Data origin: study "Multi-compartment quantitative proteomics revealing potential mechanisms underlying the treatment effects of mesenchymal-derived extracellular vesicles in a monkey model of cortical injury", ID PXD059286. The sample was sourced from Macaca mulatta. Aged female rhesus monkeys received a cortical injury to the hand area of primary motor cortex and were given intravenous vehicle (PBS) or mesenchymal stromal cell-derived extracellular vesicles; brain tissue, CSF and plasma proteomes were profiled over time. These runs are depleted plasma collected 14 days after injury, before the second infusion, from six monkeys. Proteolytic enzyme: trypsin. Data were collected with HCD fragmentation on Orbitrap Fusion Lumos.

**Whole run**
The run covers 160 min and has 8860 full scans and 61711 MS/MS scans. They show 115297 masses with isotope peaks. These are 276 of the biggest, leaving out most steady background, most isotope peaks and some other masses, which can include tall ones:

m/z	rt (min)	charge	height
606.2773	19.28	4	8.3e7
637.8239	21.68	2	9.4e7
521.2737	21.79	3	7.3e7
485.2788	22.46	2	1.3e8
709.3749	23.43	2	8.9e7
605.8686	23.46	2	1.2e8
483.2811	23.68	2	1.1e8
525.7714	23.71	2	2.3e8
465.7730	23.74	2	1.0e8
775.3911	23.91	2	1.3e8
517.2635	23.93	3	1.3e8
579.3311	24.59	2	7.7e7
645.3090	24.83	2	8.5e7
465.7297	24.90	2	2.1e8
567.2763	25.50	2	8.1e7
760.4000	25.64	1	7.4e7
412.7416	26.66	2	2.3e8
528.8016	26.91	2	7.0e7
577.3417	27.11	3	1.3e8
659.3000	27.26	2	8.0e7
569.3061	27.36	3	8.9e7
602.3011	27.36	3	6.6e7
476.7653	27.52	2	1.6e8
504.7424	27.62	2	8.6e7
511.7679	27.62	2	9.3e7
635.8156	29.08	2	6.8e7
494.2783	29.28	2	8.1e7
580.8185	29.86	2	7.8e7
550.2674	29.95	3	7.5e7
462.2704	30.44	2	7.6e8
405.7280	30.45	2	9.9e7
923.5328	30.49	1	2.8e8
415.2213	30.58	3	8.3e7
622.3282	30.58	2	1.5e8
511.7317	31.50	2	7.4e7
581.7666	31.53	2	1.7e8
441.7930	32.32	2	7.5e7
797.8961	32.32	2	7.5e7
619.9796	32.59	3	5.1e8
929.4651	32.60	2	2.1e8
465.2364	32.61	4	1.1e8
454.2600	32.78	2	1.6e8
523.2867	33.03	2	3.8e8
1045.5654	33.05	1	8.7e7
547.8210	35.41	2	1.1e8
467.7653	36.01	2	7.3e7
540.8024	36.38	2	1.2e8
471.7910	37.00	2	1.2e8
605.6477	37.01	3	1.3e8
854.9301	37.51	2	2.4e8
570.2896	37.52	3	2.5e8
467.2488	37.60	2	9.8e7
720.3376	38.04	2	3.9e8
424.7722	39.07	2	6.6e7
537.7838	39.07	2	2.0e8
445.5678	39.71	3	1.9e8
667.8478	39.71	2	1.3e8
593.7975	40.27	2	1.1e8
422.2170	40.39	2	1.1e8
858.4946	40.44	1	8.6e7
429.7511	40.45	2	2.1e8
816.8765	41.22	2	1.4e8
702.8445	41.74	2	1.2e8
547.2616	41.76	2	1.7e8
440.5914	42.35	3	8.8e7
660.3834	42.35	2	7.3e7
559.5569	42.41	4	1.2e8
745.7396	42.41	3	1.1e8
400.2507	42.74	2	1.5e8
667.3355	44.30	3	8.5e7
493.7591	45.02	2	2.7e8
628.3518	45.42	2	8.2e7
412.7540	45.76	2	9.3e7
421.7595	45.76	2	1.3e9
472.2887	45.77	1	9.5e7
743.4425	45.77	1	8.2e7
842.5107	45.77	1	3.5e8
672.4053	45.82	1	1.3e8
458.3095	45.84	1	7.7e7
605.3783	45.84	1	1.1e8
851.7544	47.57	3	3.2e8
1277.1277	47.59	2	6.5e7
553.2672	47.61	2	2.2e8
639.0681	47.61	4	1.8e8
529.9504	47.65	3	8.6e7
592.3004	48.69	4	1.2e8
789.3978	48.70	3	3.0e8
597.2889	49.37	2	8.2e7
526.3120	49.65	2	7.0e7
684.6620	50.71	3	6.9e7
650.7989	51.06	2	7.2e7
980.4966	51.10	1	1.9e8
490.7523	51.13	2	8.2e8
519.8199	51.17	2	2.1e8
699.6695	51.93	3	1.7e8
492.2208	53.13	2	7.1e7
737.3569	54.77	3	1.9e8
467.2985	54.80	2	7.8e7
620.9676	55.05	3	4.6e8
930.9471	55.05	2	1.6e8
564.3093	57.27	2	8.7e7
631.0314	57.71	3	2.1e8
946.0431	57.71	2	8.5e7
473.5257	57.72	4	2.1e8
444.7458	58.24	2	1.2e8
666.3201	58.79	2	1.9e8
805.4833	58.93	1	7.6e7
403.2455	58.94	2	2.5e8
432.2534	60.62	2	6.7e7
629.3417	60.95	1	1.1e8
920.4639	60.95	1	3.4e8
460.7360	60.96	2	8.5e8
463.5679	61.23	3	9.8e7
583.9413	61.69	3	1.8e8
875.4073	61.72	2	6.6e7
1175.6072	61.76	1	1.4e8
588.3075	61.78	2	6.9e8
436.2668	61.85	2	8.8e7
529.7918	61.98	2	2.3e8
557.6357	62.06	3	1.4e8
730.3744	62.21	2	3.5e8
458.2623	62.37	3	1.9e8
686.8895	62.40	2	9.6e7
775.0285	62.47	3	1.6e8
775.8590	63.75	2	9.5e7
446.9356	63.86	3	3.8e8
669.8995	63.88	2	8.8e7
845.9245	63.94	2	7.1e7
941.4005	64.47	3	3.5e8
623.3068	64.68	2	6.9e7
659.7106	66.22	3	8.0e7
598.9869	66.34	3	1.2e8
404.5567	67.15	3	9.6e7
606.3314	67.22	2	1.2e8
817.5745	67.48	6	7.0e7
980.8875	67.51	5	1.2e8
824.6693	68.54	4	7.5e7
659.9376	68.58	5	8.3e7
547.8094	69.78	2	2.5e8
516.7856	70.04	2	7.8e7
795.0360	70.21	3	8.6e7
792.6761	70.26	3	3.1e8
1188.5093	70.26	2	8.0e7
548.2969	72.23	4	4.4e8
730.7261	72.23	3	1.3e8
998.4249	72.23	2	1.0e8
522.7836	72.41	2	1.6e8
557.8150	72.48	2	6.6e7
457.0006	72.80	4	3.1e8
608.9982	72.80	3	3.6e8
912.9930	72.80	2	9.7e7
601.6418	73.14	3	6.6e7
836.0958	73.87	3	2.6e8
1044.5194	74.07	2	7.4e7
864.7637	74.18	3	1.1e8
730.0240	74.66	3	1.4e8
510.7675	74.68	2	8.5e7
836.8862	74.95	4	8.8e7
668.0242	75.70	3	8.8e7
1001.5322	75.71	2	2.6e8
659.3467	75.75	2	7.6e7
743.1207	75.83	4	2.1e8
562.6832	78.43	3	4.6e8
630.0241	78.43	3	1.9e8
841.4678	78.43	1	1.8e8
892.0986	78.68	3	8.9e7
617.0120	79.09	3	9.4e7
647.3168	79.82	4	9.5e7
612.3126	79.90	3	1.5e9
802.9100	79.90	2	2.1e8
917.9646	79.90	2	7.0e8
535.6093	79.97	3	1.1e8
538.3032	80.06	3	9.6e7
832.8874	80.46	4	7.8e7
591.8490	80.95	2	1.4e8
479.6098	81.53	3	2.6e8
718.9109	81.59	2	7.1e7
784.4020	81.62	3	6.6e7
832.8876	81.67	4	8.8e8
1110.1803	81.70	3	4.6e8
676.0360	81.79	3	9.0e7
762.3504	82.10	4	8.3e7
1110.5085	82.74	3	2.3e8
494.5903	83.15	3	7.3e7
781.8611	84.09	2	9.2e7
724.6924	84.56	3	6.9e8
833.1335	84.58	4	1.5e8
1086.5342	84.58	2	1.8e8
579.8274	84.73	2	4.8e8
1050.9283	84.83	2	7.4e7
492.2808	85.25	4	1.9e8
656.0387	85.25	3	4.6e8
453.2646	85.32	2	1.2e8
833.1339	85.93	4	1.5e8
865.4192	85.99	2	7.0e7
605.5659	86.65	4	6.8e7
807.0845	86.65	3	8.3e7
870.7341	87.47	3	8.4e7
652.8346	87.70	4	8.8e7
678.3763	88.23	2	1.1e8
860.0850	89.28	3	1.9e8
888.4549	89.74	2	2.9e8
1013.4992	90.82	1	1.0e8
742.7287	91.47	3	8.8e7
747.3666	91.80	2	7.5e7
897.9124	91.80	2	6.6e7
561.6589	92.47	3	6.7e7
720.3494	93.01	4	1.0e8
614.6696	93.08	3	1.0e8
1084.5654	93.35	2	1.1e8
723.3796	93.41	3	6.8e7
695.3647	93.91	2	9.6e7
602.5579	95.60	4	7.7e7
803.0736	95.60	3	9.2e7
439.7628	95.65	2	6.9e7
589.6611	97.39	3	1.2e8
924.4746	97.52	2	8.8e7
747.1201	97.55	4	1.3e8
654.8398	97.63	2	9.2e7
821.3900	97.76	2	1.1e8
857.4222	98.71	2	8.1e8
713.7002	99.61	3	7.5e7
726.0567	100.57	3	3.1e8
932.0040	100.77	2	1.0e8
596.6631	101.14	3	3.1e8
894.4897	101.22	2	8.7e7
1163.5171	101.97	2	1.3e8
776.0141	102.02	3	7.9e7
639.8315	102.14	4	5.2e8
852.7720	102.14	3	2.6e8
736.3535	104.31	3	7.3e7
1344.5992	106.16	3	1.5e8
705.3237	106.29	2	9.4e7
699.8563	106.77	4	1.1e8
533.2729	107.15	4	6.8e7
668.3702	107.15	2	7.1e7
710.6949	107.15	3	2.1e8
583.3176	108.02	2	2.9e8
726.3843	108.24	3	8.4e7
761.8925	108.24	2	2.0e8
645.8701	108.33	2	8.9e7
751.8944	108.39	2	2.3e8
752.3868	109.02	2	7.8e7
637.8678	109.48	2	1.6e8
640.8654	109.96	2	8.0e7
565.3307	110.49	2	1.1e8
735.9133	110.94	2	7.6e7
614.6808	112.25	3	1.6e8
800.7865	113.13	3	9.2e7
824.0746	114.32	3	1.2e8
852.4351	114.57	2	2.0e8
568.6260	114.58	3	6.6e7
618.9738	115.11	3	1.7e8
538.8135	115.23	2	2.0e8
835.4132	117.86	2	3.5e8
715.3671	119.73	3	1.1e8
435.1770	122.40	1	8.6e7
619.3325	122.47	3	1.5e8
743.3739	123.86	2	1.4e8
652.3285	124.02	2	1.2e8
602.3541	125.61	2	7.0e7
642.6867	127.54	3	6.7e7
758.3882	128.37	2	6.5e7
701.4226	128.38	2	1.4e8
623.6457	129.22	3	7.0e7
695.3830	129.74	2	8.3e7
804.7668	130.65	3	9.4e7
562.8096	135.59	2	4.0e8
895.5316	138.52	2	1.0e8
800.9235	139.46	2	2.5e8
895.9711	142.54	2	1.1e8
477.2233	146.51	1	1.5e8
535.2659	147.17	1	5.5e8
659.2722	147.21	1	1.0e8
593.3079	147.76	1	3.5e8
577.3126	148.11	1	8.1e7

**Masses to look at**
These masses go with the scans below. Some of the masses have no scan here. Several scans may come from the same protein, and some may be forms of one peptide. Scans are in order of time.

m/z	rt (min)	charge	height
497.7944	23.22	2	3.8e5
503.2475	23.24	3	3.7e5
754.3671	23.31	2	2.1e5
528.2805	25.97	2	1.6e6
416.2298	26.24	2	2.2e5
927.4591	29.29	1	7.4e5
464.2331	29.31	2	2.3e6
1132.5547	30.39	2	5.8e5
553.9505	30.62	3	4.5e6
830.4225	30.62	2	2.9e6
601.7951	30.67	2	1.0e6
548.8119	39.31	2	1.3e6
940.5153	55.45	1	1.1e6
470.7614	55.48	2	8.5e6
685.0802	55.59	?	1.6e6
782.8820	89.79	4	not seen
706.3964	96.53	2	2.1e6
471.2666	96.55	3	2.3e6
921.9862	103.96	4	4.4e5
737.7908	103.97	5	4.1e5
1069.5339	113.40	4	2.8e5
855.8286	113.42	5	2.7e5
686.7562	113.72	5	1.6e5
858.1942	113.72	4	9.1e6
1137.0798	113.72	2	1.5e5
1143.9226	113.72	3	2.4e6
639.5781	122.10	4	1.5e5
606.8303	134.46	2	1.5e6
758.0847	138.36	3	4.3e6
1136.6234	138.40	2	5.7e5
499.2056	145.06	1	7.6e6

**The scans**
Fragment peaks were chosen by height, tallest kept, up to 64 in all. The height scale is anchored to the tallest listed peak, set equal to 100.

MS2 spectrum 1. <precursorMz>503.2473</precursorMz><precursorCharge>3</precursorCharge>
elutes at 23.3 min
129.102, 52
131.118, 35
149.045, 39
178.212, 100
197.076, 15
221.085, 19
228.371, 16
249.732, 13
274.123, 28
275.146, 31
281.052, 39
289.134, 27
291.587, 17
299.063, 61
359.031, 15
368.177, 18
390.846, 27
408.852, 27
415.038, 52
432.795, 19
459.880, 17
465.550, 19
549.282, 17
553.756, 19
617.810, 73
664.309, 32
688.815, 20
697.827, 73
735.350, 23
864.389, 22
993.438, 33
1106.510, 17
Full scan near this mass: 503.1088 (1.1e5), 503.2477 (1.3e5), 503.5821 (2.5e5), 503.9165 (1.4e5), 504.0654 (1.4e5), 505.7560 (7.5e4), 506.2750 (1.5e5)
Marked peaks:
mz,ion
549.28,y4
275.15,y4++
664.31,y5 +D
735.35,y6 +A
368.18,y6++
864.39,y7 +E
993.44,y8 +E
1106.51,y9 +I
553.76,y9++
617.81,y10++ +K
697.83,y11++ +C[Carbamidomethyl]
465.55,y11+++
274.12,b2 +LC[Carbamidomethyl]
129.10,y1-H2O
688.82,y11-H2O++
289.13,int(C[Carbamidomethyl]K)
Ranking:
  LC[Carbamidomethyl]KIEEADC[Carbamidomethyl]KNK | 99%
Source protein: Complement component C6 (C6, F7HG52)

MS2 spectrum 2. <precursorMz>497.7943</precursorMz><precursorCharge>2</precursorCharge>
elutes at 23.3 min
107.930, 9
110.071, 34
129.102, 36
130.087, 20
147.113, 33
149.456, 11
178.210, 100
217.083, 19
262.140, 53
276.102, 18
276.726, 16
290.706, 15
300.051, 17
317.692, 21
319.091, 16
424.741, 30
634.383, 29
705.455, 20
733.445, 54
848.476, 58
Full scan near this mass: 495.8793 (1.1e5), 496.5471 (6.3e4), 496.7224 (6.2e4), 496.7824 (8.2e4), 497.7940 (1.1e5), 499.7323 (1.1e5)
Marked peaks:
mz,ion
147.11,y1 +K
262.14,y2 +D
634.38,b5
317.69,b5++
733.45,b6 +V
848.48,b7 +D
424.74,b7++
129.10,y1-H2O
130.09,y1-NH3
705.46,a6
110.07,immonium H
Ranking:
  HRQIVVDK | 60%
  none of these | 40%
Source protein: Complement component C6 (C6, F7HG52), if the peptide is right

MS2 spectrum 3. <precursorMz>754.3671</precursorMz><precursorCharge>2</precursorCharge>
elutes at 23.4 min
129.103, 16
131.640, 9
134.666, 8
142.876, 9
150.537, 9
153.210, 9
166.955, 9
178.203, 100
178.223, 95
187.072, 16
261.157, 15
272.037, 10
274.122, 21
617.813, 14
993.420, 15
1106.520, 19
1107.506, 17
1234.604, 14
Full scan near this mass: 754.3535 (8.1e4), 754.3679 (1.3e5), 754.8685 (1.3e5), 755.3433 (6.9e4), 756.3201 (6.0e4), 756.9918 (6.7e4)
Same neutral mass as scan 1, in a different charge state and at about the same time. Recurring here: scan 1's b2, y8, y9 and y10++.
Marked peaks:
mz,ion
261.16,y2 +NK
993.42,y8
1106.52,y9 +I
1234.60,y10 +K
617.81,y10++
274.12,b2 +LC[Carbamidomethyl]
129.10,y1-H2O
Ranking:
  LC[Carbamidomethyl]KIEEADC[Carbamidomethyl]KNK | 90%
Source protein: Complement component C6 (C6, F7HG52)

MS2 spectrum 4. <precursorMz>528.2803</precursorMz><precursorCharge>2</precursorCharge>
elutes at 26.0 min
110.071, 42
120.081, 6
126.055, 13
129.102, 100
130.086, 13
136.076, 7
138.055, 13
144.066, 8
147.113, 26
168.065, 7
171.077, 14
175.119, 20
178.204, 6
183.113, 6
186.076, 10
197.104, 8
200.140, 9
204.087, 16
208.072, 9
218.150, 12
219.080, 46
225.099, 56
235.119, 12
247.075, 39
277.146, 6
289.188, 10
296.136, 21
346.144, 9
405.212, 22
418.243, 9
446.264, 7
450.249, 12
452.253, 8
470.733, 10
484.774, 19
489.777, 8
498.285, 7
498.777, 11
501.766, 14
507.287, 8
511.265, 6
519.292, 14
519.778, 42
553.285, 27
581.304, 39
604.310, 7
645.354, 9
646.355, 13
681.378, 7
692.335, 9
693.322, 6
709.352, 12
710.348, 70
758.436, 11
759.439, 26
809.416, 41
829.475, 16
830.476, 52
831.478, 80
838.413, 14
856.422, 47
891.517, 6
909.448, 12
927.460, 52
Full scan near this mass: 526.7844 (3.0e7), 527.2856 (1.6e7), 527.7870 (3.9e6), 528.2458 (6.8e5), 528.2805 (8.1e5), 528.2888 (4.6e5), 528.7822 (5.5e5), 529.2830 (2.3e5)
Marked peaks:
mz,ion
147.11,y1 +K
218.15,y2 +A
289.19,y3 +A
452.25,y4 +Y
709.35,y6 +QE
856.42,y7 +F
927.46,y8 +A
200.14,b2 +KA
604.31,b5 +FQE
838.41,b7 +YA
909.45,b8 +A
129.10,y1-H2O
130.09,y1-NH3
183.11,b2-NH3
120.08,immonium F
136.08,immonium Y
Ranking:
  KAFQEYAAK | 99%
Source protein: Complement component C6 (C6, F7HG52)
Probable co-eluting peptide: DMVEYKDR (2+), giving y1 175.12, b2 247.08, b3 346.14, y3 418.24, y4 581.30, y5 710.35, y6 809.42

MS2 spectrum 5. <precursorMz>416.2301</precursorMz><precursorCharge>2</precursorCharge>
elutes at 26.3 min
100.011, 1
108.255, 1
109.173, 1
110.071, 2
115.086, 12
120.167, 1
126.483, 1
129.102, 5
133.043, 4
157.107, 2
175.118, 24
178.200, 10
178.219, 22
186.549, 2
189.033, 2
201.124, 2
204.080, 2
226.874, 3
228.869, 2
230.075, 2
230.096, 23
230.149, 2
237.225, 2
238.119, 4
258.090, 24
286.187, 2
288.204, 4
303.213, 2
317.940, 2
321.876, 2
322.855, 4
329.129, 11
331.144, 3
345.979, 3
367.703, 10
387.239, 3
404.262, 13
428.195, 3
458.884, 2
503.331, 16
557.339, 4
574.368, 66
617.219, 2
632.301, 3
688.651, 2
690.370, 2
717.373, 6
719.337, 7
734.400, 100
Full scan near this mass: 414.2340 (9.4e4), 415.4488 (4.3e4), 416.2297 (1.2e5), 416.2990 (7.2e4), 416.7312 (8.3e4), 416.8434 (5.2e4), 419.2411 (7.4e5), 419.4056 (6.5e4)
Marked peaks:
mz,ion
175.12,y1 +R
303.21,y2 +K
404.26,y3 +T
503.33,y4 +V
574.37,y5 +A
734.40,y6 +C[Carbamidomethyl]
367.70,y6++
258.09,b2 +PC[Carbamidomethyl]
329.13,b3 +A
428.20,b4 +V
157.11,y1-H2O
286.19,y2-NH3
387.24,y3-NH3
557.34,y5-NH3
717.37,y6-NH3
230.10,a2
201.12,int(VT)
230.15,int(TK)
331.14,int(C[Carbamidomethyl]AV)
133.04,immonium C(cam)
Ranking:
  PC[Carbamidomethyl]AVTKR | 99%
Source protein: Complement component C6 (C6, F7HG52)

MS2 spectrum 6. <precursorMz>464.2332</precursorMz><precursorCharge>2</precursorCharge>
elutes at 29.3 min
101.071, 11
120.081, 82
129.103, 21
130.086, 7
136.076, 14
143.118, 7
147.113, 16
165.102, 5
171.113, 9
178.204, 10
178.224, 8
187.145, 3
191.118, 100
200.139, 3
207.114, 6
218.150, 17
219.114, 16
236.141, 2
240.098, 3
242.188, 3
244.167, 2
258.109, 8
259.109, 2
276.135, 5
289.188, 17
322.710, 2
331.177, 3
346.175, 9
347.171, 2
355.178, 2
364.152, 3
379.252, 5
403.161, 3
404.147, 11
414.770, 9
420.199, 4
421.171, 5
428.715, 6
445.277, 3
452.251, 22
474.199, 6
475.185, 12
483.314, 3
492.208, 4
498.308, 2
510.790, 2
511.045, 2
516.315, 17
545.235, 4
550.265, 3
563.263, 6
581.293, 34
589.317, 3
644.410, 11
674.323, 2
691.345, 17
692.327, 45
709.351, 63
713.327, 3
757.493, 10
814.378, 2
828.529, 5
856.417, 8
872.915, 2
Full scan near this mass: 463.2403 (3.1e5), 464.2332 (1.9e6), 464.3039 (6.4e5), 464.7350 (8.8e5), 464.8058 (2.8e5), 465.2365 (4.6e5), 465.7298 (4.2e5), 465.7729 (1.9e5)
Compared with scan 4, this peptide measures about 128.09 Da lighter. Recurring here: scan 4's y1, y2, y3, y4, y6 and y7.
Marked peaks:
mz,ion
147.11,y1 +K
218.15,y2 +A
289.19,y3 +A
452.25,y4 +Y
581.29,y5 +E
709.35,y6 +Q
355.18,y6++
856.42,y7 +F
428.72,y7++
219.11,b2 +AF
347.17,b3 +Q
129.10,y1-H2O
130.09,y1-NH3
200.14,y2-H2O
691.35,y6-H2O
692.33,y6-NH3
346.18,y6-H2O++
420.20,y7-NH3++
191.12,a2
240.10,int(QE-H2O)
258.11,int(QE)
276.14,int(FQ)
364.15,int(EYA)
403.16,int(QEY-H2O)
421.17,int(QEY)
492.21,int(QEYA)
101.07,immonium Q
120.08,immonium F
136.08,immonium Y
Ranking:
  AFQEYAAK | 99%
Source protein: Complement component C6 (C6, F7HG52)

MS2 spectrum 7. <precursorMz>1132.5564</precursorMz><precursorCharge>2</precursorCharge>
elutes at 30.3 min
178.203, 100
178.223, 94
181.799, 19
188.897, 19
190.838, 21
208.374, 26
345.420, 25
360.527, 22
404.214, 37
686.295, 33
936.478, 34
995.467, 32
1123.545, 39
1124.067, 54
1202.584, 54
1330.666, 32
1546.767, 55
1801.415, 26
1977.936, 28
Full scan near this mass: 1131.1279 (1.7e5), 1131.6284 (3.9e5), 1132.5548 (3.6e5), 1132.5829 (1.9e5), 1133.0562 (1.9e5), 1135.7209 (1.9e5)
Marked peaks:
mz,ion
404.21,y4
936.48,y9
1202.58,y11 +HE
1330.67,y12 +K
1546.77,y14 +SE
1123.55,prec-H2O++
Ranking:
  C[Carbamidomethyl]TTNKLSEKHEGSFLQGAEK | 90%
Source protein: Complement component C6 (C6, F7HG52)

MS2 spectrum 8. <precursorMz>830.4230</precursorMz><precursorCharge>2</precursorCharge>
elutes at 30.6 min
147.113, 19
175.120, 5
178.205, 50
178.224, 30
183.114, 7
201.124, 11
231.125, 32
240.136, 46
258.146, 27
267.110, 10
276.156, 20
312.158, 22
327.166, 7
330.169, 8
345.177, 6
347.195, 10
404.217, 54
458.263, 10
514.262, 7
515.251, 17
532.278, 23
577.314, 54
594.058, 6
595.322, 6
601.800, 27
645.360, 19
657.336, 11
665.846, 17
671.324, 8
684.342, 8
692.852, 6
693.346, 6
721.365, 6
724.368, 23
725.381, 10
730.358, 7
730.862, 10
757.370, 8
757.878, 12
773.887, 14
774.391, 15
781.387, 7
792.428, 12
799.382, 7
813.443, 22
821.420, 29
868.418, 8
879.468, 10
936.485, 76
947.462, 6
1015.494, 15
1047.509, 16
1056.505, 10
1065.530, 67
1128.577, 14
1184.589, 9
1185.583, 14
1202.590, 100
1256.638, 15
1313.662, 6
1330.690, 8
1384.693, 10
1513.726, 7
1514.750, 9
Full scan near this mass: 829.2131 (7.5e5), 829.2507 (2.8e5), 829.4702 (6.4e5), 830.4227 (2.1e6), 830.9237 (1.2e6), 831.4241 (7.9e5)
Relative to scan 7, this peptide measures about 604.27 Da lighter. Recurring here: scan 7's y4, y9, y11 and y12.
Marked peaks:
mz,ion
147.11,y1 +K
276.16,y2 +E
347.20,y3 +A
404.22,y4 +G
532.28,y5 +Q
645.36,y6 +L
792.43,y7 +F
879.47,y8 +S
936.49,y9 +G
1065.53,y10 +E
1202.59,y11 +H
601.80,y11++
1330.69,y12 +K
665.85,y12++
730.36,y13++ +E
773.89,y14++ +S
201.12,b2 +LS
330.17,b3 +E
458.26,b4 +K
595.32,b5 +H
724.37,b6 +E
781.39,b7 +G
868.42,b8 +S
1015.49,b9 +F
1128.58,b10 +L
1256.64,b11 +Q
1313.66,b12 +G
657.34,b12++
1384.69,b13 +A
692.85,b13++
1513.73,b14 +E
757.37,b14++
258.15,y2-H2O
514.26,y5-H2O
515.25,y5-NH3
1047.51,y10-H2O
1184.59,y11-H2O
1185.58,y11-NH3
721.37,y13-H2O++
183.11,b2-H2O
312.16,b3-H2O
577.31,b5-H2O
684.34,b13-NH3++
821.42,prec-H2O++
267.11,int(HE)
327.17,int(SEK-H2O)
345.18,int(SEK)
730.86,y13++ M+1
757.88,b14++ M+1
774.39,y14++ M+1
Ranking:
  LSEKHEGSFLQGAEK | 99%
Source protein: Complement component C6 (C6, F7HG52)

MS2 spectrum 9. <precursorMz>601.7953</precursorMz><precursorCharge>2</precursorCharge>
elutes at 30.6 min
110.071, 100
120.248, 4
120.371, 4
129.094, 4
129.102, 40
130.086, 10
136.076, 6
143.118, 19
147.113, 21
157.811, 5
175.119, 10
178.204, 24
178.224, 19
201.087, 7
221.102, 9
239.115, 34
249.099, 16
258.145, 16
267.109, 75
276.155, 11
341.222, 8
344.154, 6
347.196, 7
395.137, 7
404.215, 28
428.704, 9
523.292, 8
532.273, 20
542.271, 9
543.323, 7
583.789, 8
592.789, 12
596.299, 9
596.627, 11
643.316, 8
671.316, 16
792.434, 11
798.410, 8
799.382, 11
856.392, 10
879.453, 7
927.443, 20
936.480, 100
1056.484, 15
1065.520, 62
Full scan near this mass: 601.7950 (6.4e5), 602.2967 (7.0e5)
Against scan 8, the neutral mass is about 457.26 Da lighter. Shared peaks include scan 8's y2, y3, y4, y5, y7, y8, y9 and y10. Moved by the same mass, divided by the ion's charge: scan 8's b6 to 267.11 (b2 here), b10 to 671.32 (b6 here), b11 to 799.38 (b7 here), b12 to 856.39 (b8 here), b12++ to 428.70 (b8++ here).
Marked peaks:
mz,ion
147.11,y1 +K
276.16,y2 +E
347.20,y3 +A
404.22,y4 +G
532.27,y5 +Q
792.43,y7 +FL
879.45,y8 +S
936.48,y9 +G
1065.52,y10 +E
267.11,b2 +HE
671.32,b6
799.38,b7 +Q
856.39,b8 +G
428.70,b8++
927.44,b9 +A
1056.48,b10 +E
129.10,y1-H2O
130.09,y1-NH3
258.15,y2-H2O
249.10,b2-H2O
239.12,a2
643.32,a6
592.79,prec-H2O++
201.09,int(AE)
110.07,immonium H
Ranking:
  HEGSFLQGAEK | 99%
Source protein: Complement component C6 (C6, F7HG52)

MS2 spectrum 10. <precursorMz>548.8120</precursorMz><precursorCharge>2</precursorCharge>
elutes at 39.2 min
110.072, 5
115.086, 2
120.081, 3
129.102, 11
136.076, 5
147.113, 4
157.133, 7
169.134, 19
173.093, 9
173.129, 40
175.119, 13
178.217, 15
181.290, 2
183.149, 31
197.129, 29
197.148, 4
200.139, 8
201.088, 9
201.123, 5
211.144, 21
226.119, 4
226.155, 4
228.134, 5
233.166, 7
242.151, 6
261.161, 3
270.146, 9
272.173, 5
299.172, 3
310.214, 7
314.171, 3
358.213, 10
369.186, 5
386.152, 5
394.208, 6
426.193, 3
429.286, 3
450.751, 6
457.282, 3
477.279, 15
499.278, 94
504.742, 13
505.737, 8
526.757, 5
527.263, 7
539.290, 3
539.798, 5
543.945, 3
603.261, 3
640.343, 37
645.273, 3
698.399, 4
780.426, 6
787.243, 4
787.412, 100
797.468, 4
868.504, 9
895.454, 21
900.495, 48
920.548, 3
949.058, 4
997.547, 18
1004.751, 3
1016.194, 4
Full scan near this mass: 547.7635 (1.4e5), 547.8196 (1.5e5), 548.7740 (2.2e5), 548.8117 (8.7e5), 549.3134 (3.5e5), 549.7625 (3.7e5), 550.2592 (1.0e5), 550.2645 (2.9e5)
Marked peaks:
mz,ion
175.12,y1 +R
477.28,y4 +SSK
640.34,y5 +Y
787.41,y6 +F
394.21,y6++
900.50,y7 +I
450.75,y7++
997.55,y8 +P
499.28,y8++
197.13,b2 +VP
310.21,b3 +I
457.28,b4 +F
169.13,a2
429.29,a4
183.15,int(PI-CO)
211.14,int(PI)
233.17,int(IF-CO)
261.16,int(IF)
358.21,int(PIF)
120.08,immonium F
136.08,immonium Y
Ranking:
  VPIFYSSKR | 99%
Source protein: Complement component C6 (C6, F7HG52)

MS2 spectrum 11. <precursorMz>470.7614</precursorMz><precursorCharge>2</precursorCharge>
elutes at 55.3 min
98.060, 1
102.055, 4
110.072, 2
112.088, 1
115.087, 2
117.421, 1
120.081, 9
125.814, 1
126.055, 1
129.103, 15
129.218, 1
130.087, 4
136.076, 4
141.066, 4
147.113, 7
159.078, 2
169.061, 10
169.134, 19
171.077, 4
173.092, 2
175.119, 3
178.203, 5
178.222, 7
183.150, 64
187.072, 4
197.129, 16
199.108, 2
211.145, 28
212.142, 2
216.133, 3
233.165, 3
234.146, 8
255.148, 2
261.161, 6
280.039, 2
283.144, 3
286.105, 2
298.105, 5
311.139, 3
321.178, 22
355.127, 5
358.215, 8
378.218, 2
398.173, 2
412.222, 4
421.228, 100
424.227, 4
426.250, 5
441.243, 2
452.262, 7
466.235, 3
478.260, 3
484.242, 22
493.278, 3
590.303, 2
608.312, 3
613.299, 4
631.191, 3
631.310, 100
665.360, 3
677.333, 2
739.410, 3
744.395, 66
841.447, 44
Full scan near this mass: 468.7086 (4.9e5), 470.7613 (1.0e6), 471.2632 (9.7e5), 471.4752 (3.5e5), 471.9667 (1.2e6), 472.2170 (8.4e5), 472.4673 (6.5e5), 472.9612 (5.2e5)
Against scan 10, this peptide measures about 156.10 Da lighter. Recurring here: that scan's b2. Moved by the same mass: scan 10's y4 to 321.18 (y3 here), y5 to 484.24 (y4 here), y6 to 631.31 (y5 here), y7 to 744.40 (y6 here), y8 to 841.45 (y7 here).
Marked peaks:
mz,ion
147.11,y1 +K
234.15,y2 +S
321.18,y3 +S
484.24,y4 +Y
631.31,y5 +F
744.40,y6 +I
841.45,y7 +P
421.23,y7++
197.13,b2 +VP
129.10,y1-H2O
130.09,y1-NH3
216.13,y2-H2O
466.24,y4-H2O
613.30,y5-H2O
412.22,y7-H2O++
169.13,a2
183.15,int(PI-CO)
211.15,int(PI)
233.17,int(IF-CO)
261.16,int(IF)
283.14,int(FY-CO)
311.14,int(FY)
358.22,int(PIF)
398.17,int(FYS)
424.23,int(IFY)
608.31,int(PIFYS)
120.08,immonium F
136.08,immonium Y
Ranking:
  VPIFYSSK | 99%
Source protein: Complement component C6 (C6, F7HG52)

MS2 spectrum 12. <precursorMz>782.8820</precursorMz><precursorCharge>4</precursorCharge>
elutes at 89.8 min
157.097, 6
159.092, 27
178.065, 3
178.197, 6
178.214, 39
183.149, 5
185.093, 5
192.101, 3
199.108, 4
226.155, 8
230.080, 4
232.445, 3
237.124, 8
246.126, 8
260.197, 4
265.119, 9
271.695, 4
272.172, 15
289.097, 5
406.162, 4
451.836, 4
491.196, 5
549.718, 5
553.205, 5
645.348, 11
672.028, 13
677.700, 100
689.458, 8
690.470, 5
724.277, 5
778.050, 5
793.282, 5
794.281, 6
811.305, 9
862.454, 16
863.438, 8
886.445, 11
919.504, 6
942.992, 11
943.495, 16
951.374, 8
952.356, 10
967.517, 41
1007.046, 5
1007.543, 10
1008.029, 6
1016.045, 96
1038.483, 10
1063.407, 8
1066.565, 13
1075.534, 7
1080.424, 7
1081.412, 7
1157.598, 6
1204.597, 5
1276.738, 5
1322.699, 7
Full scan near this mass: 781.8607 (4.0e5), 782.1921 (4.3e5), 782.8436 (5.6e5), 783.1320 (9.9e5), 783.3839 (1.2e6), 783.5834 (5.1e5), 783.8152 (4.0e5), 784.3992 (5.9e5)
Marked peaks:
mz,ion
260.20,y2 +LK
689.46,y6
1322.70,y11
862.45,y15++
967.52,y17++ +PI
645.35,y17+++
1016.05,y18++ +P
677.70,y18+++
1066.57,y19++ +T
265.12,b2 +YT
553.21,b4 +C[Carbamidomethyl]Q
724.28,b6 +GN
811.31,b7 +S
1007.05,y18-H2O++
794.28,b7-NH3
1080.42,b9-H2O
1081.41,b9-NH3
237.12,a2
199.11,int(TP)
289.10,int(C[Carbamidomethyl]Q)
159.09,immonium W
1007.54,y18-H2O++ M+1
Ranking:
  YTC[Carbamidomethyl]QGNSWTPPISNSLTC[Carbamidomethyl]EKDSLTKLK | 90%
Source protein: Complement component C6 (C6, F7HG52)

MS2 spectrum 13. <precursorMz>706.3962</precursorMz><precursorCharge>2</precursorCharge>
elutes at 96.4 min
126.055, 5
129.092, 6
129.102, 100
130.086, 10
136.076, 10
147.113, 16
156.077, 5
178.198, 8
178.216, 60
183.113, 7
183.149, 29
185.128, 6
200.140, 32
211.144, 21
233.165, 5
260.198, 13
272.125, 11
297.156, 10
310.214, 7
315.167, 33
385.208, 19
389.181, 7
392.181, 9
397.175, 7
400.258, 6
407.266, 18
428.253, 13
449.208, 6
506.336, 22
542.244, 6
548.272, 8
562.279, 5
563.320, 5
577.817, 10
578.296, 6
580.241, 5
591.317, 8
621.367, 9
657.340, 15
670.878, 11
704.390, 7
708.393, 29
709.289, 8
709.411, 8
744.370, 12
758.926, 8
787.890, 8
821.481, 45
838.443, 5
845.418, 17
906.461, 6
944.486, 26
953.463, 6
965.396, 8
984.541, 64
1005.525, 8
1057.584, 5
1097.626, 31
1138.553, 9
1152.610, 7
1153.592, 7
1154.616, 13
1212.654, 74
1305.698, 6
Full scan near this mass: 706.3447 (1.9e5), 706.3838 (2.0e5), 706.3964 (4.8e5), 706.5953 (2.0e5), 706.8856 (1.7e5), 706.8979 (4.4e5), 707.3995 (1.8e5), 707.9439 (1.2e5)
Marked peaks:
mz,ion
147.11,y1 +K
260.20,y2 +L
407.27,y3 +F
506.34,y4 +V
621.37,y5 +D
708.39,y6 +S
821.48,y7 +L
984.54,y8 +Y
1097.63,y9 +L
1212.65,y10 +D
670.88,y11++ +K
200.14,b2 +AK
315.17,b3 +D
428.25,b4 +L
591.32,b5 +Y
906.46,b8 +LSD
1005.53,b9 +V
1152.61,b10 +F
129.10,y1-H2O
130.09,y1-NH3
183.11,b2-NH3
297.16,b3-H2O
400.26,a4
563.32,a5
392.18,int(DLY)
449.21,int(SDVF)
136.08,immonium Y
Ranking:
  AKDLYLSDVFLK | 99%
Source protein: Complement component C6 (C6, F7HG52)

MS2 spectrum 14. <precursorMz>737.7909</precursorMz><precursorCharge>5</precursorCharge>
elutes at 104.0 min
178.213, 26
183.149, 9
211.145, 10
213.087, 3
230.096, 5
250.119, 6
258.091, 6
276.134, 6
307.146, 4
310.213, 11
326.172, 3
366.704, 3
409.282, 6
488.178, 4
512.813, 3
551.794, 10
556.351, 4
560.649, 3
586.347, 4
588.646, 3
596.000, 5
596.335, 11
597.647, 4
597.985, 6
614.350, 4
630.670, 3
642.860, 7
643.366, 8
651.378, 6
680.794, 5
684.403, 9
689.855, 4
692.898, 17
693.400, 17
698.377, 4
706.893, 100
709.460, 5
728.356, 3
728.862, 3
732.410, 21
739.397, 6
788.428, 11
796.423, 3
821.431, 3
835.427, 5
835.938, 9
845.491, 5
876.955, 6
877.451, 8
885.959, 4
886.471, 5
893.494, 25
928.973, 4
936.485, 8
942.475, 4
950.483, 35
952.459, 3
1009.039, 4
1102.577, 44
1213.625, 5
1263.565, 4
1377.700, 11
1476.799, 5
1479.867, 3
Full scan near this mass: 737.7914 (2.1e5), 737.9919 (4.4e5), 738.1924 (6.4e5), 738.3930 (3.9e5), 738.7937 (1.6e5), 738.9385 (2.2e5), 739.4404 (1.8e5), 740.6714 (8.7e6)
Marked peaks:
mz,ion
307.15,y2 +C[Carbamidomethyl]K
732.41,y6
366.70,y6++
845.49,y7 +I
1102.58,y9 +PC[Carbamidomethyl]
551.79,y9++
1377.70,y11 +FQ
1476.80,y12 +V
788.43,y13++ +V
893.49,y15++ +PL
596.00,y15+++
614.35,b11++
642.86,b12++ +G
706.89,b13++ +Q
835.43,b15++ +PC[Carbamidomethyl]
885.96,b16++ +T
950.48,b17++ +E
1213.63,y10-NH3
698.38,b13-NH3++
876.96,b16-H2O++
877.45,b16-NH3++
183.15,int(PL-CO)
211.15,int(PL)
230.10,int(PC[Carbamidomethyl]-CO)
258.09,int(PC[Carbamidomethyl])
276.13,int(QF)
310.21,int(PLV)
409.28,int(PLVV)
556.35,int(PLVVF)
596.34,y15+++ M+1
643.37,b12++ M+1
Ranking:
  VRSVLRPSQFGGQPC[Carbamidomethyl]TEPLVVFQPC[Carbamidomethyl]IPSKLC[Carbamidomethyl]K | 90%
Source protein: Complement component C6 (C6, F7HG52)

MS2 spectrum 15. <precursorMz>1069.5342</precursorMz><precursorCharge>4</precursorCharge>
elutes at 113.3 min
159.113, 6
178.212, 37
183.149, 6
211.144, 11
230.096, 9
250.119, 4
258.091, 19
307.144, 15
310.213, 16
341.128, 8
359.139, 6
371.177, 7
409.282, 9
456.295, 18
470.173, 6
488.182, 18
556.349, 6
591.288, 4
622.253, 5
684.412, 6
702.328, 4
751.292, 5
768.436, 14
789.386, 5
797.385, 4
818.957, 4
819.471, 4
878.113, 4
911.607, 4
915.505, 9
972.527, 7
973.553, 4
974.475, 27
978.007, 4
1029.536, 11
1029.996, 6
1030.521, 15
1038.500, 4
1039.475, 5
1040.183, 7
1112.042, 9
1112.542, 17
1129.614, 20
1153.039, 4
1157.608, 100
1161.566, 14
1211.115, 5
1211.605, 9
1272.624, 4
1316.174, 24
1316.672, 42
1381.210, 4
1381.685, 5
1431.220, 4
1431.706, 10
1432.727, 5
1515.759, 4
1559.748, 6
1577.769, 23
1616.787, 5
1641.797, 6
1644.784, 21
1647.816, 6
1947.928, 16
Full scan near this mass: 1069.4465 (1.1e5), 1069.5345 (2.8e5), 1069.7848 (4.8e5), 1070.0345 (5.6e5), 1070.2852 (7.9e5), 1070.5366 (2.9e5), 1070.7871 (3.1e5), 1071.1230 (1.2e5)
Marked peaks:
mz,ion
307.14,y2 +C[Carbamidomethyl]K
622.25,y5 +EAD
751.29,y6 +E
1577.77,y13
789.39,y13++
1947.93,y16 +PC[Carbamidomethyl]I
974.48,y16++
1038.50,y17++ +Q
1112.04,y18++ +F
1161.57,y19++ +V
1211.12,y20++ +V
1316.17,y22++ +PL
1431.22,y24++ +TE
1559.75,y26++ +PC[Carbamidomethyl]
1040.18,y26+++
456.30,b4
768.44,b7 +PSQ
915.51,b8 +F
972.53,b9 +G
1029.54,b10 +G
1157.61,b11 +Q
1515.76,b14 +PC[Carbamidomethyl]T
1644.78,b15 +E
1030.00,y17-NH3++
1153.04,y19-NH3++
1432.73,b26-H2O++
159.11,a2
1129.61,a11
1616.79,a15
183.15,int(PL-CO)
211.14,int(PL)
230.10,int(PC[Carbamidomethyl]-CO)
258.09,int(PC[Carbamidomethyl])
310.21,int(PLV)
341.13,int(PC[Carbamidomethyl]T-H2O)
359.14,int(PC[Carbamidomethyl]T)
371.18,int(PC[Carbamidomethyl]I)
409.28,int(PLVV)
488.18,int(PC[Carbamidomethyl]TE)
556.35,int(PLVVF)
684.41,int(PLVVFQ)
1112.54,y18++ M+1
1316.67,y22++ M+1
Ranking:
  SVLRPSQFGGQPC[Carbamidomethyl]TEPLVVFQPC[Carbamidomethyl]IPSKLC[Carbamidomethyl]KIEEADC[Carbamidomethyl]K | 99%
Source protein: Complement component C6 (C6, F7HG52)

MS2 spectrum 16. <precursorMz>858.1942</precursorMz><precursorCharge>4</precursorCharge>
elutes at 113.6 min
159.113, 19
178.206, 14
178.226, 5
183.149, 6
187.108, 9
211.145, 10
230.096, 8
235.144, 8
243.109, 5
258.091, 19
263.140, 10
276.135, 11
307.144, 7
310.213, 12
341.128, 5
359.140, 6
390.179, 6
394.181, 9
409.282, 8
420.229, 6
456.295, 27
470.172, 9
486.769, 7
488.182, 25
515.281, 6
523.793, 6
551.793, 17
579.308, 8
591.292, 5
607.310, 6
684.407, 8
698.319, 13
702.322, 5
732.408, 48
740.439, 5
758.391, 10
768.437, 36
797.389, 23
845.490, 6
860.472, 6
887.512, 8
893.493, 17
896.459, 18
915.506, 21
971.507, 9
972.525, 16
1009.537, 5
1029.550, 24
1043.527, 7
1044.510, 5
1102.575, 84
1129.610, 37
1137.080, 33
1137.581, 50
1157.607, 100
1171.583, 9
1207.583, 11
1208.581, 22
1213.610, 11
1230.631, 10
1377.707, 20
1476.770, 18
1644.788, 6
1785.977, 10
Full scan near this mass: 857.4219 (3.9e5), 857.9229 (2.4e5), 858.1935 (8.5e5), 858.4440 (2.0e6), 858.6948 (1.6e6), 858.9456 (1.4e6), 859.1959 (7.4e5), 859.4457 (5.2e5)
Relative to scan 14, the neutral mass is about 255.17 Da lighter. The peaks in common include that scan's y2, y6, y7, y9, y9++, y11, y12 and y15++. Shifted by that mass, divided by the ion's charge: scan 14's b11++ to 486.77 (b9++ here), b12++ to 515.28 (b10++ here), b13++ to 579.31 (b11++ here).
Marked peaks:
mz,ion
307.14,y2 +C[Carbamidomethyl]K
420.23,y3 +L
732.41,y6 +PSK
845.49,y7 +I
1102.58,y9 +PC[Carbamidomethyl]
551.79,y9++
1230.63,y10 +Q
1377.71,y11 +F
1476.77,y12 +V
1785.98,y15 +PLV
893.49,y15++
1137.08,y19++
758.39,y19+++
187.11,b2 +SV
456.30,b4 +LR
768.44,b7 +PSQ
915.51,b8 +F
972.53,b9 +G
486.77,b9++
1029.55,b10 +G
515.28,b10++
1157.61,b11 +Q
579.31,b11++
1644.79,b15
1213.61,y10-NH3
607.31,y10-NH3++
159.11,a2
740.44,a7
887.51,a8
1129.61,a11
183.15,int(PL-CO)
211.15,int(PL)
230.10,int(PC[Carbamidomethyl]-CO)
243.11,int(GGQ)
258.09,int(PC[Carbamidomethyl])
276.14,int(QF)
310.21,int(PLV)
341.13,int(PC[Carbamidomethyl]T-H2O)
359.14,int(PC[Carbamidomethyl]T)
390.18,int(QFGG)
409.28,int(PLVV)
488.18,int(PC[Carbamidomethyl]TE)
684.41,int(PLVVFQ)
698.32,int(PC[Carbamidomethyl]TEPL)
1137.58,y19++ M+1
Ranking:
  SVLRPSQFGGQPC[Carbamidomethyl]TEPLVVFQPC[Carbamidomethyl]IPSKLC[Carbamidomethyl]K | 99%
Source protein: Complement component C6 (C6, F7HG52)

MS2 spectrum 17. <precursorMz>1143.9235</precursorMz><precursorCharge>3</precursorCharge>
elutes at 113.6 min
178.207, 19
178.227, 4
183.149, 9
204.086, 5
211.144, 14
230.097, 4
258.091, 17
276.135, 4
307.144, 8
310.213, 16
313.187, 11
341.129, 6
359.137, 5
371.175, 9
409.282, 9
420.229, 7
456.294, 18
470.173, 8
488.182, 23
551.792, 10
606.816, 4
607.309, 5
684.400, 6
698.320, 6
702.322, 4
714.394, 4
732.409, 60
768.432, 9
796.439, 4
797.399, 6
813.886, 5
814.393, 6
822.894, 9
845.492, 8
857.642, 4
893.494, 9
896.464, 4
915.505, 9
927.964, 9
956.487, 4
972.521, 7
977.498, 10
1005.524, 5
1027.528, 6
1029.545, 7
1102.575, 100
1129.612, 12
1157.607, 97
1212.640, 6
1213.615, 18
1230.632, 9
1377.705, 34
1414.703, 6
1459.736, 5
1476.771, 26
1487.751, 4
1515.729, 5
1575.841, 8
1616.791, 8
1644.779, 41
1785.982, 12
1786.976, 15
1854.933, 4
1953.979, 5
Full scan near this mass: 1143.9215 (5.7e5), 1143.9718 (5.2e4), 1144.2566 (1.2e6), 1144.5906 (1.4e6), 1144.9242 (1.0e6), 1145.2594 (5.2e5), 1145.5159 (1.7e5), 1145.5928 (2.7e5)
The same neutral mass as scan 16, at another charge and at about the same time. Shared peaks include scan 16's y7, y9, y9++, y10, y11, y12, y15 and y15++.
Marked peaks:
mz,ion
307.14,y2 +C[Carbamidomethyl]K
420.23,y3 +L
732.41,y6 +PSK
845.49,y7 +I
1005.52,y8 +C[Carbamidomethyl]
1102.58,y9 +P
551.79,y9++
1230.63,y10 +Q
1377.71,y11 +F
1476.77,y12 +V
1575.84,y13 +V
1785.98,y15 +PL
893.49,y15++
456.29,b4
768.43,b7 +PSQ
915.51,b8 +F
972.52,b9 +G
1029.55,b10 +G
1157.61,b11 +Q
1414.70,b13 +PC[Carbamidomethyl]
1515.73,b14 +T
1644.78,b15 +E
822.89,b15++
1854.93,b17 +PL
927.96,b17++
1953.98,b18 +V
977.50,b18++
714.39,y6-H2O
1213.62,y10-NH3
606.82,y10-H2O++
607.31,y10-NH3++
1459.74,y12-NH3
813.89,b15-H2O++
1129.61,a11
1487.75,a14
1616.79,a15
183.15,int(PL-CO)
211.14,int(PL)
230.10,int(PC[Carbamidomethyl]-CO)
258.09,int(PC[Carbamidomethyl])
276.14,int(QF)
310.21,int(PLV)
313.19,int(PSK)
341.13,int(PC[Carbamidomethyl]T-H2O)
359.14,int(PC[Carbamidomethyl]T)
371.18,int(PC[Carbamidomethyl]I)
409.28,int(PLVV)
488.18,int(PC[Carbamidomethyl]TE)
698.32,int(PC[Carbamidomethyl]TEPL)
814.39,b15-H2O++ M+1
1786.98,y15 M+1
Ranking:
  SVLRPSQFGGQPC[Carbamidomethyl]TEPLVVFQPC[Carbamidomethyl]IPSKLC[Carbamidomethyl]K | 99%
Source protein: Complement component C6 (C6, F7HG52)

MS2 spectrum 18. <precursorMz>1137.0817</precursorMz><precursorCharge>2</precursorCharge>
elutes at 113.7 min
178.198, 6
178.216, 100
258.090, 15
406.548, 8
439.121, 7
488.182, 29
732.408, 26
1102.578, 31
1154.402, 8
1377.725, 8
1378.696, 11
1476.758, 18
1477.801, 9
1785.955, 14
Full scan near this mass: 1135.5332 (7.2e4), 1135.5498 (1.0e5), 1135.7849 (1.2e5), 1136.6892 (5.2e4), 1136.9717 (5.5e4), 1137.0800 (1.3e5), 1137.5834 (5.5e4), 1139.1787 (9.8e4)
Against scan 16, the neutral mass is about 1156.60 Da lighter. The two peak together, so the shorter may have broken off the longer in the ion source. The peaks in common include that scan's y6, y9, y12 and y15. Shifted by that mass: scan 16's b15 to 488.18 (b4 here).
Marked peaks:
mz,ion
732.41,y6
1102.58,y9 +PC[Carbamidomethyl]I
1476.76,y12 +VFQ
1785.96,y15 +PLV
258.09,b2 +PC[Carbamidomethyl]
488.18,b4 +TE
Ranking:
  PC[Carbamidomethyl]TEPLVVFQPC[Carbamidomethyl]IPSKLC[Carbamidomethyl]K | 90%
Source protein: Complement component C6 (C6, F7HG52)

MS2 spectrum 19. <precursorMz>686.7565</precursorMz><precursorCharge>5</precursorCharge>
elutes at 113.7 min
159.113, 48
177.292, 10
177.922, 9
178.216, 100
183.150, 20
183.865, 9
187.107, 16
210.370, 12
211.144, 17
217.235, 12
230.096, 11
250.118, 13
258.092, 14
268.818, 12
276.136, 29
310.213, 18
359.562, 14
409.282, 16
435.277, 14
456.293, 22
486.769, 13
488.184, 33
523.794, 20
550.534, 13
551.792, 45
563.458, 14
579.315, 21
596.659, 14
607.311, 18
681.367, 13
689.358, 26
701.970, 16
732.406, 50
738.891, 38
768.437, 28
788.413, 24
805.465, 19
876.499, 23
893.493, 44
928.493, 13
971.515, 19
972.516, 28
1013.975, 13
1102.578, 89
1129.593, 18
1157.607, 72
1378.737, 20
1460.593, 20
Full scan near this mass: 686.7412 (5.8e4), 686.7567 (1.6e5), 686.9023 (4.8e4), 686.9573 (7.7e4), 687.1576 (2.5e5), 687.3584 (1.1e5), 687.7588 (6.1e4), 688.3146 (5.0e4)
The same neutral mass as scan 16, in a different charge state and at about the same time. Shared peaks include scan 16's b9, b9++, b11, b11++, y6, y9, y9++ and y15++.
Marked peaks:
mz,ion
732.41,y6
1102.58,y9 +PC[Carbamidomethyl]I
551.79,y9++
689.36,y11++ +FQ
738.89,y12++ +V
788.41,y13++ +V
893.49,y15++ +PL
187.11,b2 +SV
456.29,b4 +LR
768.44,b7 +PSQ
972.52,b9 +FG
486.77,b9++
1157.61,b11 +GQ
579.32,b11++
607.31,y10-NH3++
159.11,a2
183.15,int(PL-CO)
211.14,int(PL)
230.10,int(PC[Carbamidomethyl]-CO)
258.09,int(PC[Carbamidomethyl])
276.14,int(QF)
310.21,int(PLV)
409.28,int(PLVV)
488.18,int(PC[Carbamidomethyl]TE)
Ranking:
  SVLRPSQFGGQPC[Carbamidomethyl]TEPLVVFQPC[Carbamidomethyl]IPSKLC[Carbamidomethyl]K | 90%
Source protein: Complement component C6 (C6, F7HG52)

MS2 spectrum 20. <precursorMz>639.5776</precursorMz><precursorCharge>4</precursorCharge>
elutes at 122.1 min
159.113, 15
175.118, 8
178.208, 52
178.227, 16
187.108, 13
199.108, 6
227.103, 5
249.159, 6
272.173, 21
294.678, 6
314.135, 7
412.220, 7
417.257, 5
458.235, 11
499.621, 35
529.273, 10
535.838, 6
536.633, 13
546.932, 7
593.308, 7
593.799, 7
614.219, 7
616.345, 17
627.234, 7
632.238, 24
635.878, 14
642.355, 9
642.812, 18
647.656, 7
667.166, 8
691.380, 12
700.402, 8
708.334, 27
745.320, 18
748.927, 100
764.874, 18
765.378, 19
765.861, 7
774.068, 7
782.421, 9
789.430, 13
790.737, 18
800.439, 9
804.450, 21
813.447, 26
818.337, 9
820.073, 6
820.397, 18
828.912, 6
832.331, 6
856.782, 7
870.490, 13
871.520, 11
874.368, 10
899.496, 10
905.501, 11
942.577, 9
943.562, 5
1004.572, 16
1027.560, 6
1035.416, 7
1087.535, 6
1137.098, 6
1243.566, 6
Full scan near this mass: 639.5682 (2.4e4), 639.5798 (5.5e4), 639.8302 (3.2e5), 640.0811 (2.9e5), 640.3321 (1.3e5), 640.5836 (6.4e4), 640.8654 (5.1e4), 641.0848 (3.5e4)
Marked peaks:
mz,ion
175.12,y1 +R
272.17,y2 +P
458.24,y4 +GE
529.27,y5 +A
642.36,y6 +L
789.43,y7 +F
642.81,y12++
708.33,y13++ +M
764.87,y14++ +L
828.91,y15++ +Q
616.35,b5
800.44,b7 +PS
899.50,b8 +V
1027.56,b9 +Q
820.40,y15-NH3++
782.42,b7-H2O
412.22,int(PSVQ)
765.38,y14++ M+1
Ranking:
  KYNPIPSVQLMGN[Ammonia-loss]GFHFLAGEPR | 70%
  none of these | 30%
Source protein: Complement component C6 (C6, F7HG52), if the peptide is right

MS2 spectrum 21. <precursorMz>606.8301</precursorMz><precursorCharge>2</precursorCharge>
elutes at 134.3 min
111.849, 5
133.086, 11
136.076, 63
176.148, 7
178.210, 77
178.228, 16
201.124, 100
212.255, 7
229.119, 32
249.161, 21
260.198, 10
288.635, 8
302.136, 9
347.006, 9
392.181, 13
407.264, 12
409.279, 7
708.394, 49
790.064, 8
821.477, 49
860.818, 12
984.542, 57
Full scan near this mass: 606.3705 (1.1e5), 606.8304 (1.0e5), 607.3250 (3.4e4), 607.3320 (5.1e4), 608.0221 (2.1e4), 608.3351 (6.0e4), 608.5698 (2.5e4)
Against scan 13, the neutral mass is about 199.13 Da lighter. Recurring here: that scan's y2, y3, y6, y7 and y8. Moved by the same mass: that scan's b4 to 229.12 (b2 here), b5 to 392.18 (b3 here).
Marked peaks:
mz,ion
260.20,y2 +LK
407.26,y3 +F
708.39,y6 +SDV
821.48,y7 +L
984.54,y8 +Y
229.12,b2 +DL
392.18,b3 +Y
201.12,a2
302.14,int(SDV)
136.08,immonium Y
Ranking:
  DLYLSDVFLK | 99%
Source protein: Complement component C6 (C6, F7HG52)

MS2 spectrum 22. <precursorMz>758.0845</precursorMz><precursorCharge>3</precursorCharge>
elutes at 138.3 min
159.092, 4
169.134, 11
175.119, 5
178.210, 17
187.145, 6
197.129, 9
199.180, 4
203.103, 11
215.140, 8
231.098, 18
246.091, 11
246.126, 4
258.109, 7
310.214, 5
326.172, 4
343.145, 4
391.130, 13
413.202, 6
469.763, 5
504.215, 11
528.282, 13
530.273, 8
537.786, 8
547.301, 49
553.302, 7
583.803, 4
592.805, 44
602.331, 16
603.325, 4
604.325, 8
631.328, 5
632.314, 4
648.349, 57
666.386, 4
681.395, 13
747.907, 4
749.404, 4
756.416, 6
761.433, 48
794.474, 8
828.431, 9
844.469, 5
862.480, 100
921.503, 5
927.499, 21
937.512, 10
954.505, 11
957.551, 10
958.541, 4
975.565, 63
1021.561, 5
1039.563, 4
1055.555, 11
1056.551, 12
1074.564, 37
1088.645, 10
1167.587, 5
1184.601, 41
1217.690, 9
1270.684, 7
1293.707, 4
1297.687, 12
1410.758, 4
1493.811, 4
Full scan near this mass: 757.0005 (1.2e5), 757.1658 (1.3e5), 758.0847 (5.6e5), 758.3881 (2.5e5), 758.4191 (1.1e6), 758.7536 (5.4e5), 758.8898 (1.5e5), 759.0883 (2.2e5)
Marked peaks:
mz,ion
175.12,y1 +R
547.30,y4 +PFQ
648.35,y5 +T
761.43,y6 +I
862.48,y7 +T
975.57,y8 +L
1088.65,y9 +I
1217.69,y10 +E
231.10,b2 +TE
391.13,b3 +C[Carbamidomethyl]
504.22,b4 +I
632.31,b5 +K
828.43,b7 +PV
927.50,b8 +V
1055.56,b9 +Q
528.28,b9++
1184.60,b10 +E
592.81,b10++
1297.69,b11 +I
1410.76,b12 +L
756.42,b13++ +T
530.27,y4-NH3
844.47,y7-H2O
957.55,y8-H2O
958.54,y8-NH3
583.80,b10-H2O++
1493.81,b13-H2O
203.10,a2
169.13,int(PV-CO)
187.15,int(LT-CO)
197.13,int(PV)
215.14,int(LT)
258.11,int(QE)
553.30,int(PVVQE)
666.39,int(PVVQEI)
1056.55,b9 M+1
Ranking:
  TEC[Carbamidomethyl]IKPVVQEILTITPFQR | 99%
Source protein: Complement component C6 (C6, F7HG52)
Probable co-eluting peptide: MNPVPDLFPPNFK (2+), giving b2 246.09, b3 343.15, y5 602.33, y6 749.40, y9 1074.56, y11 1270.68

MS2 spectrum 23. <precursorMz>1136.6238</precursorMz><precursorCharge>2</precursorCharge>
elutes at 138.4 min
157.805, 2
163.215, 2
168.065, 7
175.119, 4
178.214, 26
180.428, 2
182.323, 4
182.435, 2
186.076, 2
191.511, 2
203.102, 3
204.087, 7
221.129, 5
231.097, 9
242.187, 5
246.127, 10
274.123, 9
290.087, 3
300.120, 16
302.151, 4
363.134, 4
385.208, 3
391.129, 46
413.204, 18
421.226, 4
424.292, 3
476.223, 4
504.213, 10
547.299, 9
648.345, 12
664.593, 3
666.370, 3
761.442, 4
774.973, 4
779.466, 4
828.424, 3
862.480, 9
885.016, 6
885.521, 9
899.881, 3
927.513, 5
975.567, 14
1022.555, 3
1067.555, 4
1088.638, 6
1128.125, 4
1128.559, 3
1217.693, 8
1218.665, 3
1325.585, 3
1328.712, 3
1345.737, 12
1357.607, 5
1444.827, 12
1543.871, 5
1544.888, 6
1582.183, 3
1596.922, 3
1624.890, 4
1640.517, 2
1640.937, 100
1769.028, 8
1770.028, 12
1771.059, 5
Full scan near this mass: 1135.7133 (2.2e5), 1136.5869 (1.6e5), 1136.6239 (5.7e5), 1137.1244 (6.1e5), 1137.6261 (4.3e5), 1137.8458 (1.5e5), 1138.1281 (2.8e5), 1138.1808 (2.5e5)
The same neutral mass as scan 22, at another charge and at about the same time. Recurring here: that scan's y1, y4, y5, y6, y7, y8, y9 and y10.
Marked peaks:
mz,ion
175.12,y1 +R
547.30,y4 +PFQ
648.35,y5 +T
761.44,y6 +I
862.48,y7 +T
975.57,y8 +L
1088.64,y9 +I
1217.69,y10 +E
1345.74,y11 +Q
1444.83,y12 +V
1543.87,y13 +V
1640.94,y14 +P
1769.03,y15 +K
885.02,y15++
231.10,b2 +TE
391.13,b3 +C[Carbamidomethyl]
504.21,b4 +I
828.42,b7 +KPV
927.51,b8 +V
1624.89,b14
1328.71,y11-NH3
203.10,a2
363.13,a3
1128.13,prec-NH3++
242.19,int(IK)
246.13,int(C[Carbamidomethyl]I-CO)
274.12,int(C[Carbamidomethyl]I)
424.29,int(KPVV)
885.52,y15++ M+1
1544.89,y13 M+1
1770.03,y15 M+1
Ranking:
  TEC[Carbamidomethyl]IKPVVQEILTITPFQR | 99%
Source protein: Complement component C6 (C6, F7HG52)

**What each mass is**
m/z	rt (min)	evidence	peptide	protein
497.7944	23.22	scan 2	HRQIVVDK (uncertain)	Complement component C6 (F7HG52), if the peptide is right
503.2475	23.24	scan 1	LC[Carbamidomethyl]KIEEADC[Carbamidomethyl]KNK	Complement component C6 (F7HG52)
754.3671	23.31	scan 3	LC[Carbamidomethyl]KIEEADC[Carbamidomethyl]KNK	Complement component C6 (F7HG52)
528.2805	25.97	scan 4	KAFQEYAAK	Complement component C6 (F7HG52)
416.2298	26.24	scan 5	PC[Carbamidomethyl]AVTKR	Complement component C6 (F7HG52)
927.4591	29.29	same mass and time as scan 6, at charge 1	AFQEYAAK	Complement component C6 (F7HG52)
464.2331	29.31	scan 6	AFQEYAAK	Complement component C6 (F7HG52)
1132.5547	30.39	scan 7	C[Carbamidomethyl]TTNKLSEKHEGSFLQGAEK	Complement component C6 (F7HG52)
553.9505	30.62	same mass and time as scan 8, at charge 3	LSEKHEGSFLQGAEK	Complement component C6 (F7HG52)
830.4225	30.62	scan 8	LSEKHEGSFLQGAEK	Complement component C6 (F7HG52)
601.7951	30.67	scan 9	HEGSFLQGAEK	Complement component C6 (F7HG52)
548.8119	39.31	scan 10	VPIFYSSKR	Complement component C6 (F7HG52)
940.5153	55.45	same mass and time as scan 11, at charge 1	VPIFYSSK	Complement component C6 (F7HG52)
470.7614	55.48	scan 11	VPIFYSSK	Complement component C6 (F7HG52)
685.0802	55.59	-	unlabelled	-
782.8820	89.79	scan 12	YTC[Carbamidomethyl]QGNSWTPPISNSLTC[Carbamidomethyl]EKDSLTKLK	Complement component C6 (F7HG52)
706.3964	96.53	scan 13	AKDLYLSDVFLK	Complement component C6 (F7HG52)
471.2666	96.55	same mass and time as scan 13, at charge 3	AKDLYLSDVFLK	Complement component C6 (F7HG52)
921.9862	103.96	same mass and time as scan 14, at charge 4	VRSVLRPSQFGGQPC[Carbamidomethyl]TEPLVVFQPC[Carbamidomethyl]IPSKLC[Carbamidomethyl]K	Complement component C6 (F7HG52)
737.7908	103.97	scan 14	VRSVLRPSQFGGQPC[Carbamidomethyl]TEPLVVFQPC[Carbamidomethyl]IPSKLC[Carbamidomethyl]K	Complement component C6 (F7HG52)
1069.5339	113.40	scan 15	SVLRPSQFGGQPC[Carbamidomethyl]TEPLVVFQPC[Carbamidomethyl]IPSKLC[Carbamidomethyl]KIEEADC[Carbamidomethyl]K	Complement component C6 (F7HG52)
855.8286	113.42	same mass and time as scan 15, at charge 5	SVLRPSQFGGQPC[Carbamidomethyl]TEPLVVFQPC[Carbamidomethyl]IPSKLC[Carbamidomethyl]KIEEADC[Carbamidomethyl]K	Complement component C6 (F7HG52)
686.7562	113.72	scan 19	SVLRPSQFGGQPC[Carbamidomethyl]TEPLVVFQPC[Carbamidomethyl]IPSKLC[Carbamidomethyl]K	Complement component C6 (F7HG52)
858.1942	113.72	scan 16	SVLRPSQFGGQPC[Carbamidomethyl]TEPLVVFQPC[Carbamidomethyl]IPSKLC[Carbamidomethyl]K	Complement component C6 (F7HG52)
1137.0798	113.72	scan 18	PC[Carbamidomethyl]TEPLVVFQPC[Carbamidomethyl]IPSKLC[Carbamidomethyl]K	Complement component C6 (F7HG52)
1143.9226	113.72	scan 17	SVLRPSQFGGQPC[Carbamidomethyl]TEPLVVFQPC[Carbamidomethyl]IPSKLC[Carbamidomethyl]K	Complement component C6 (F7HG52)
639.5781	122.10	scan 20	KYNPIPSVQLMGN[Ammonia-loss]GFHFLAGEPR (uncertain)	Complement component C6 (F7HG52), if the peptide is right
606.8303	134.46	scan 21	DLYLSDVFLK	Complement component C6 (F7HG52)
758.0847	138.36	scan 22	TEC[Carbamidomethyl]IKPVVQEILTITPFQR	Complement component C6 (F7HG52)
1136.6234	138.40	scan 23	TEC[Carbamidomethyl]IKPVVQEILTITPFQR	Complement component C6 (F7HG52)
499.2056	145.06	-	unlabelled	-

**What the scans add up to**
- Scans 1, 3, 4, 5, 6, 7, 8, 9, 10, 11, 12, 13, 14, 15, 16, 17, 18, 19, 21, 22 and 23: 17 peptides of Complement component C6 (C6, F7HG52). These scans cover residues 131-171, 309-317, 357-368, 448-467, 526-532, 537-545, 730-748 and 772-798 of its 962 residues. Scans 2 and 20 may belong here too.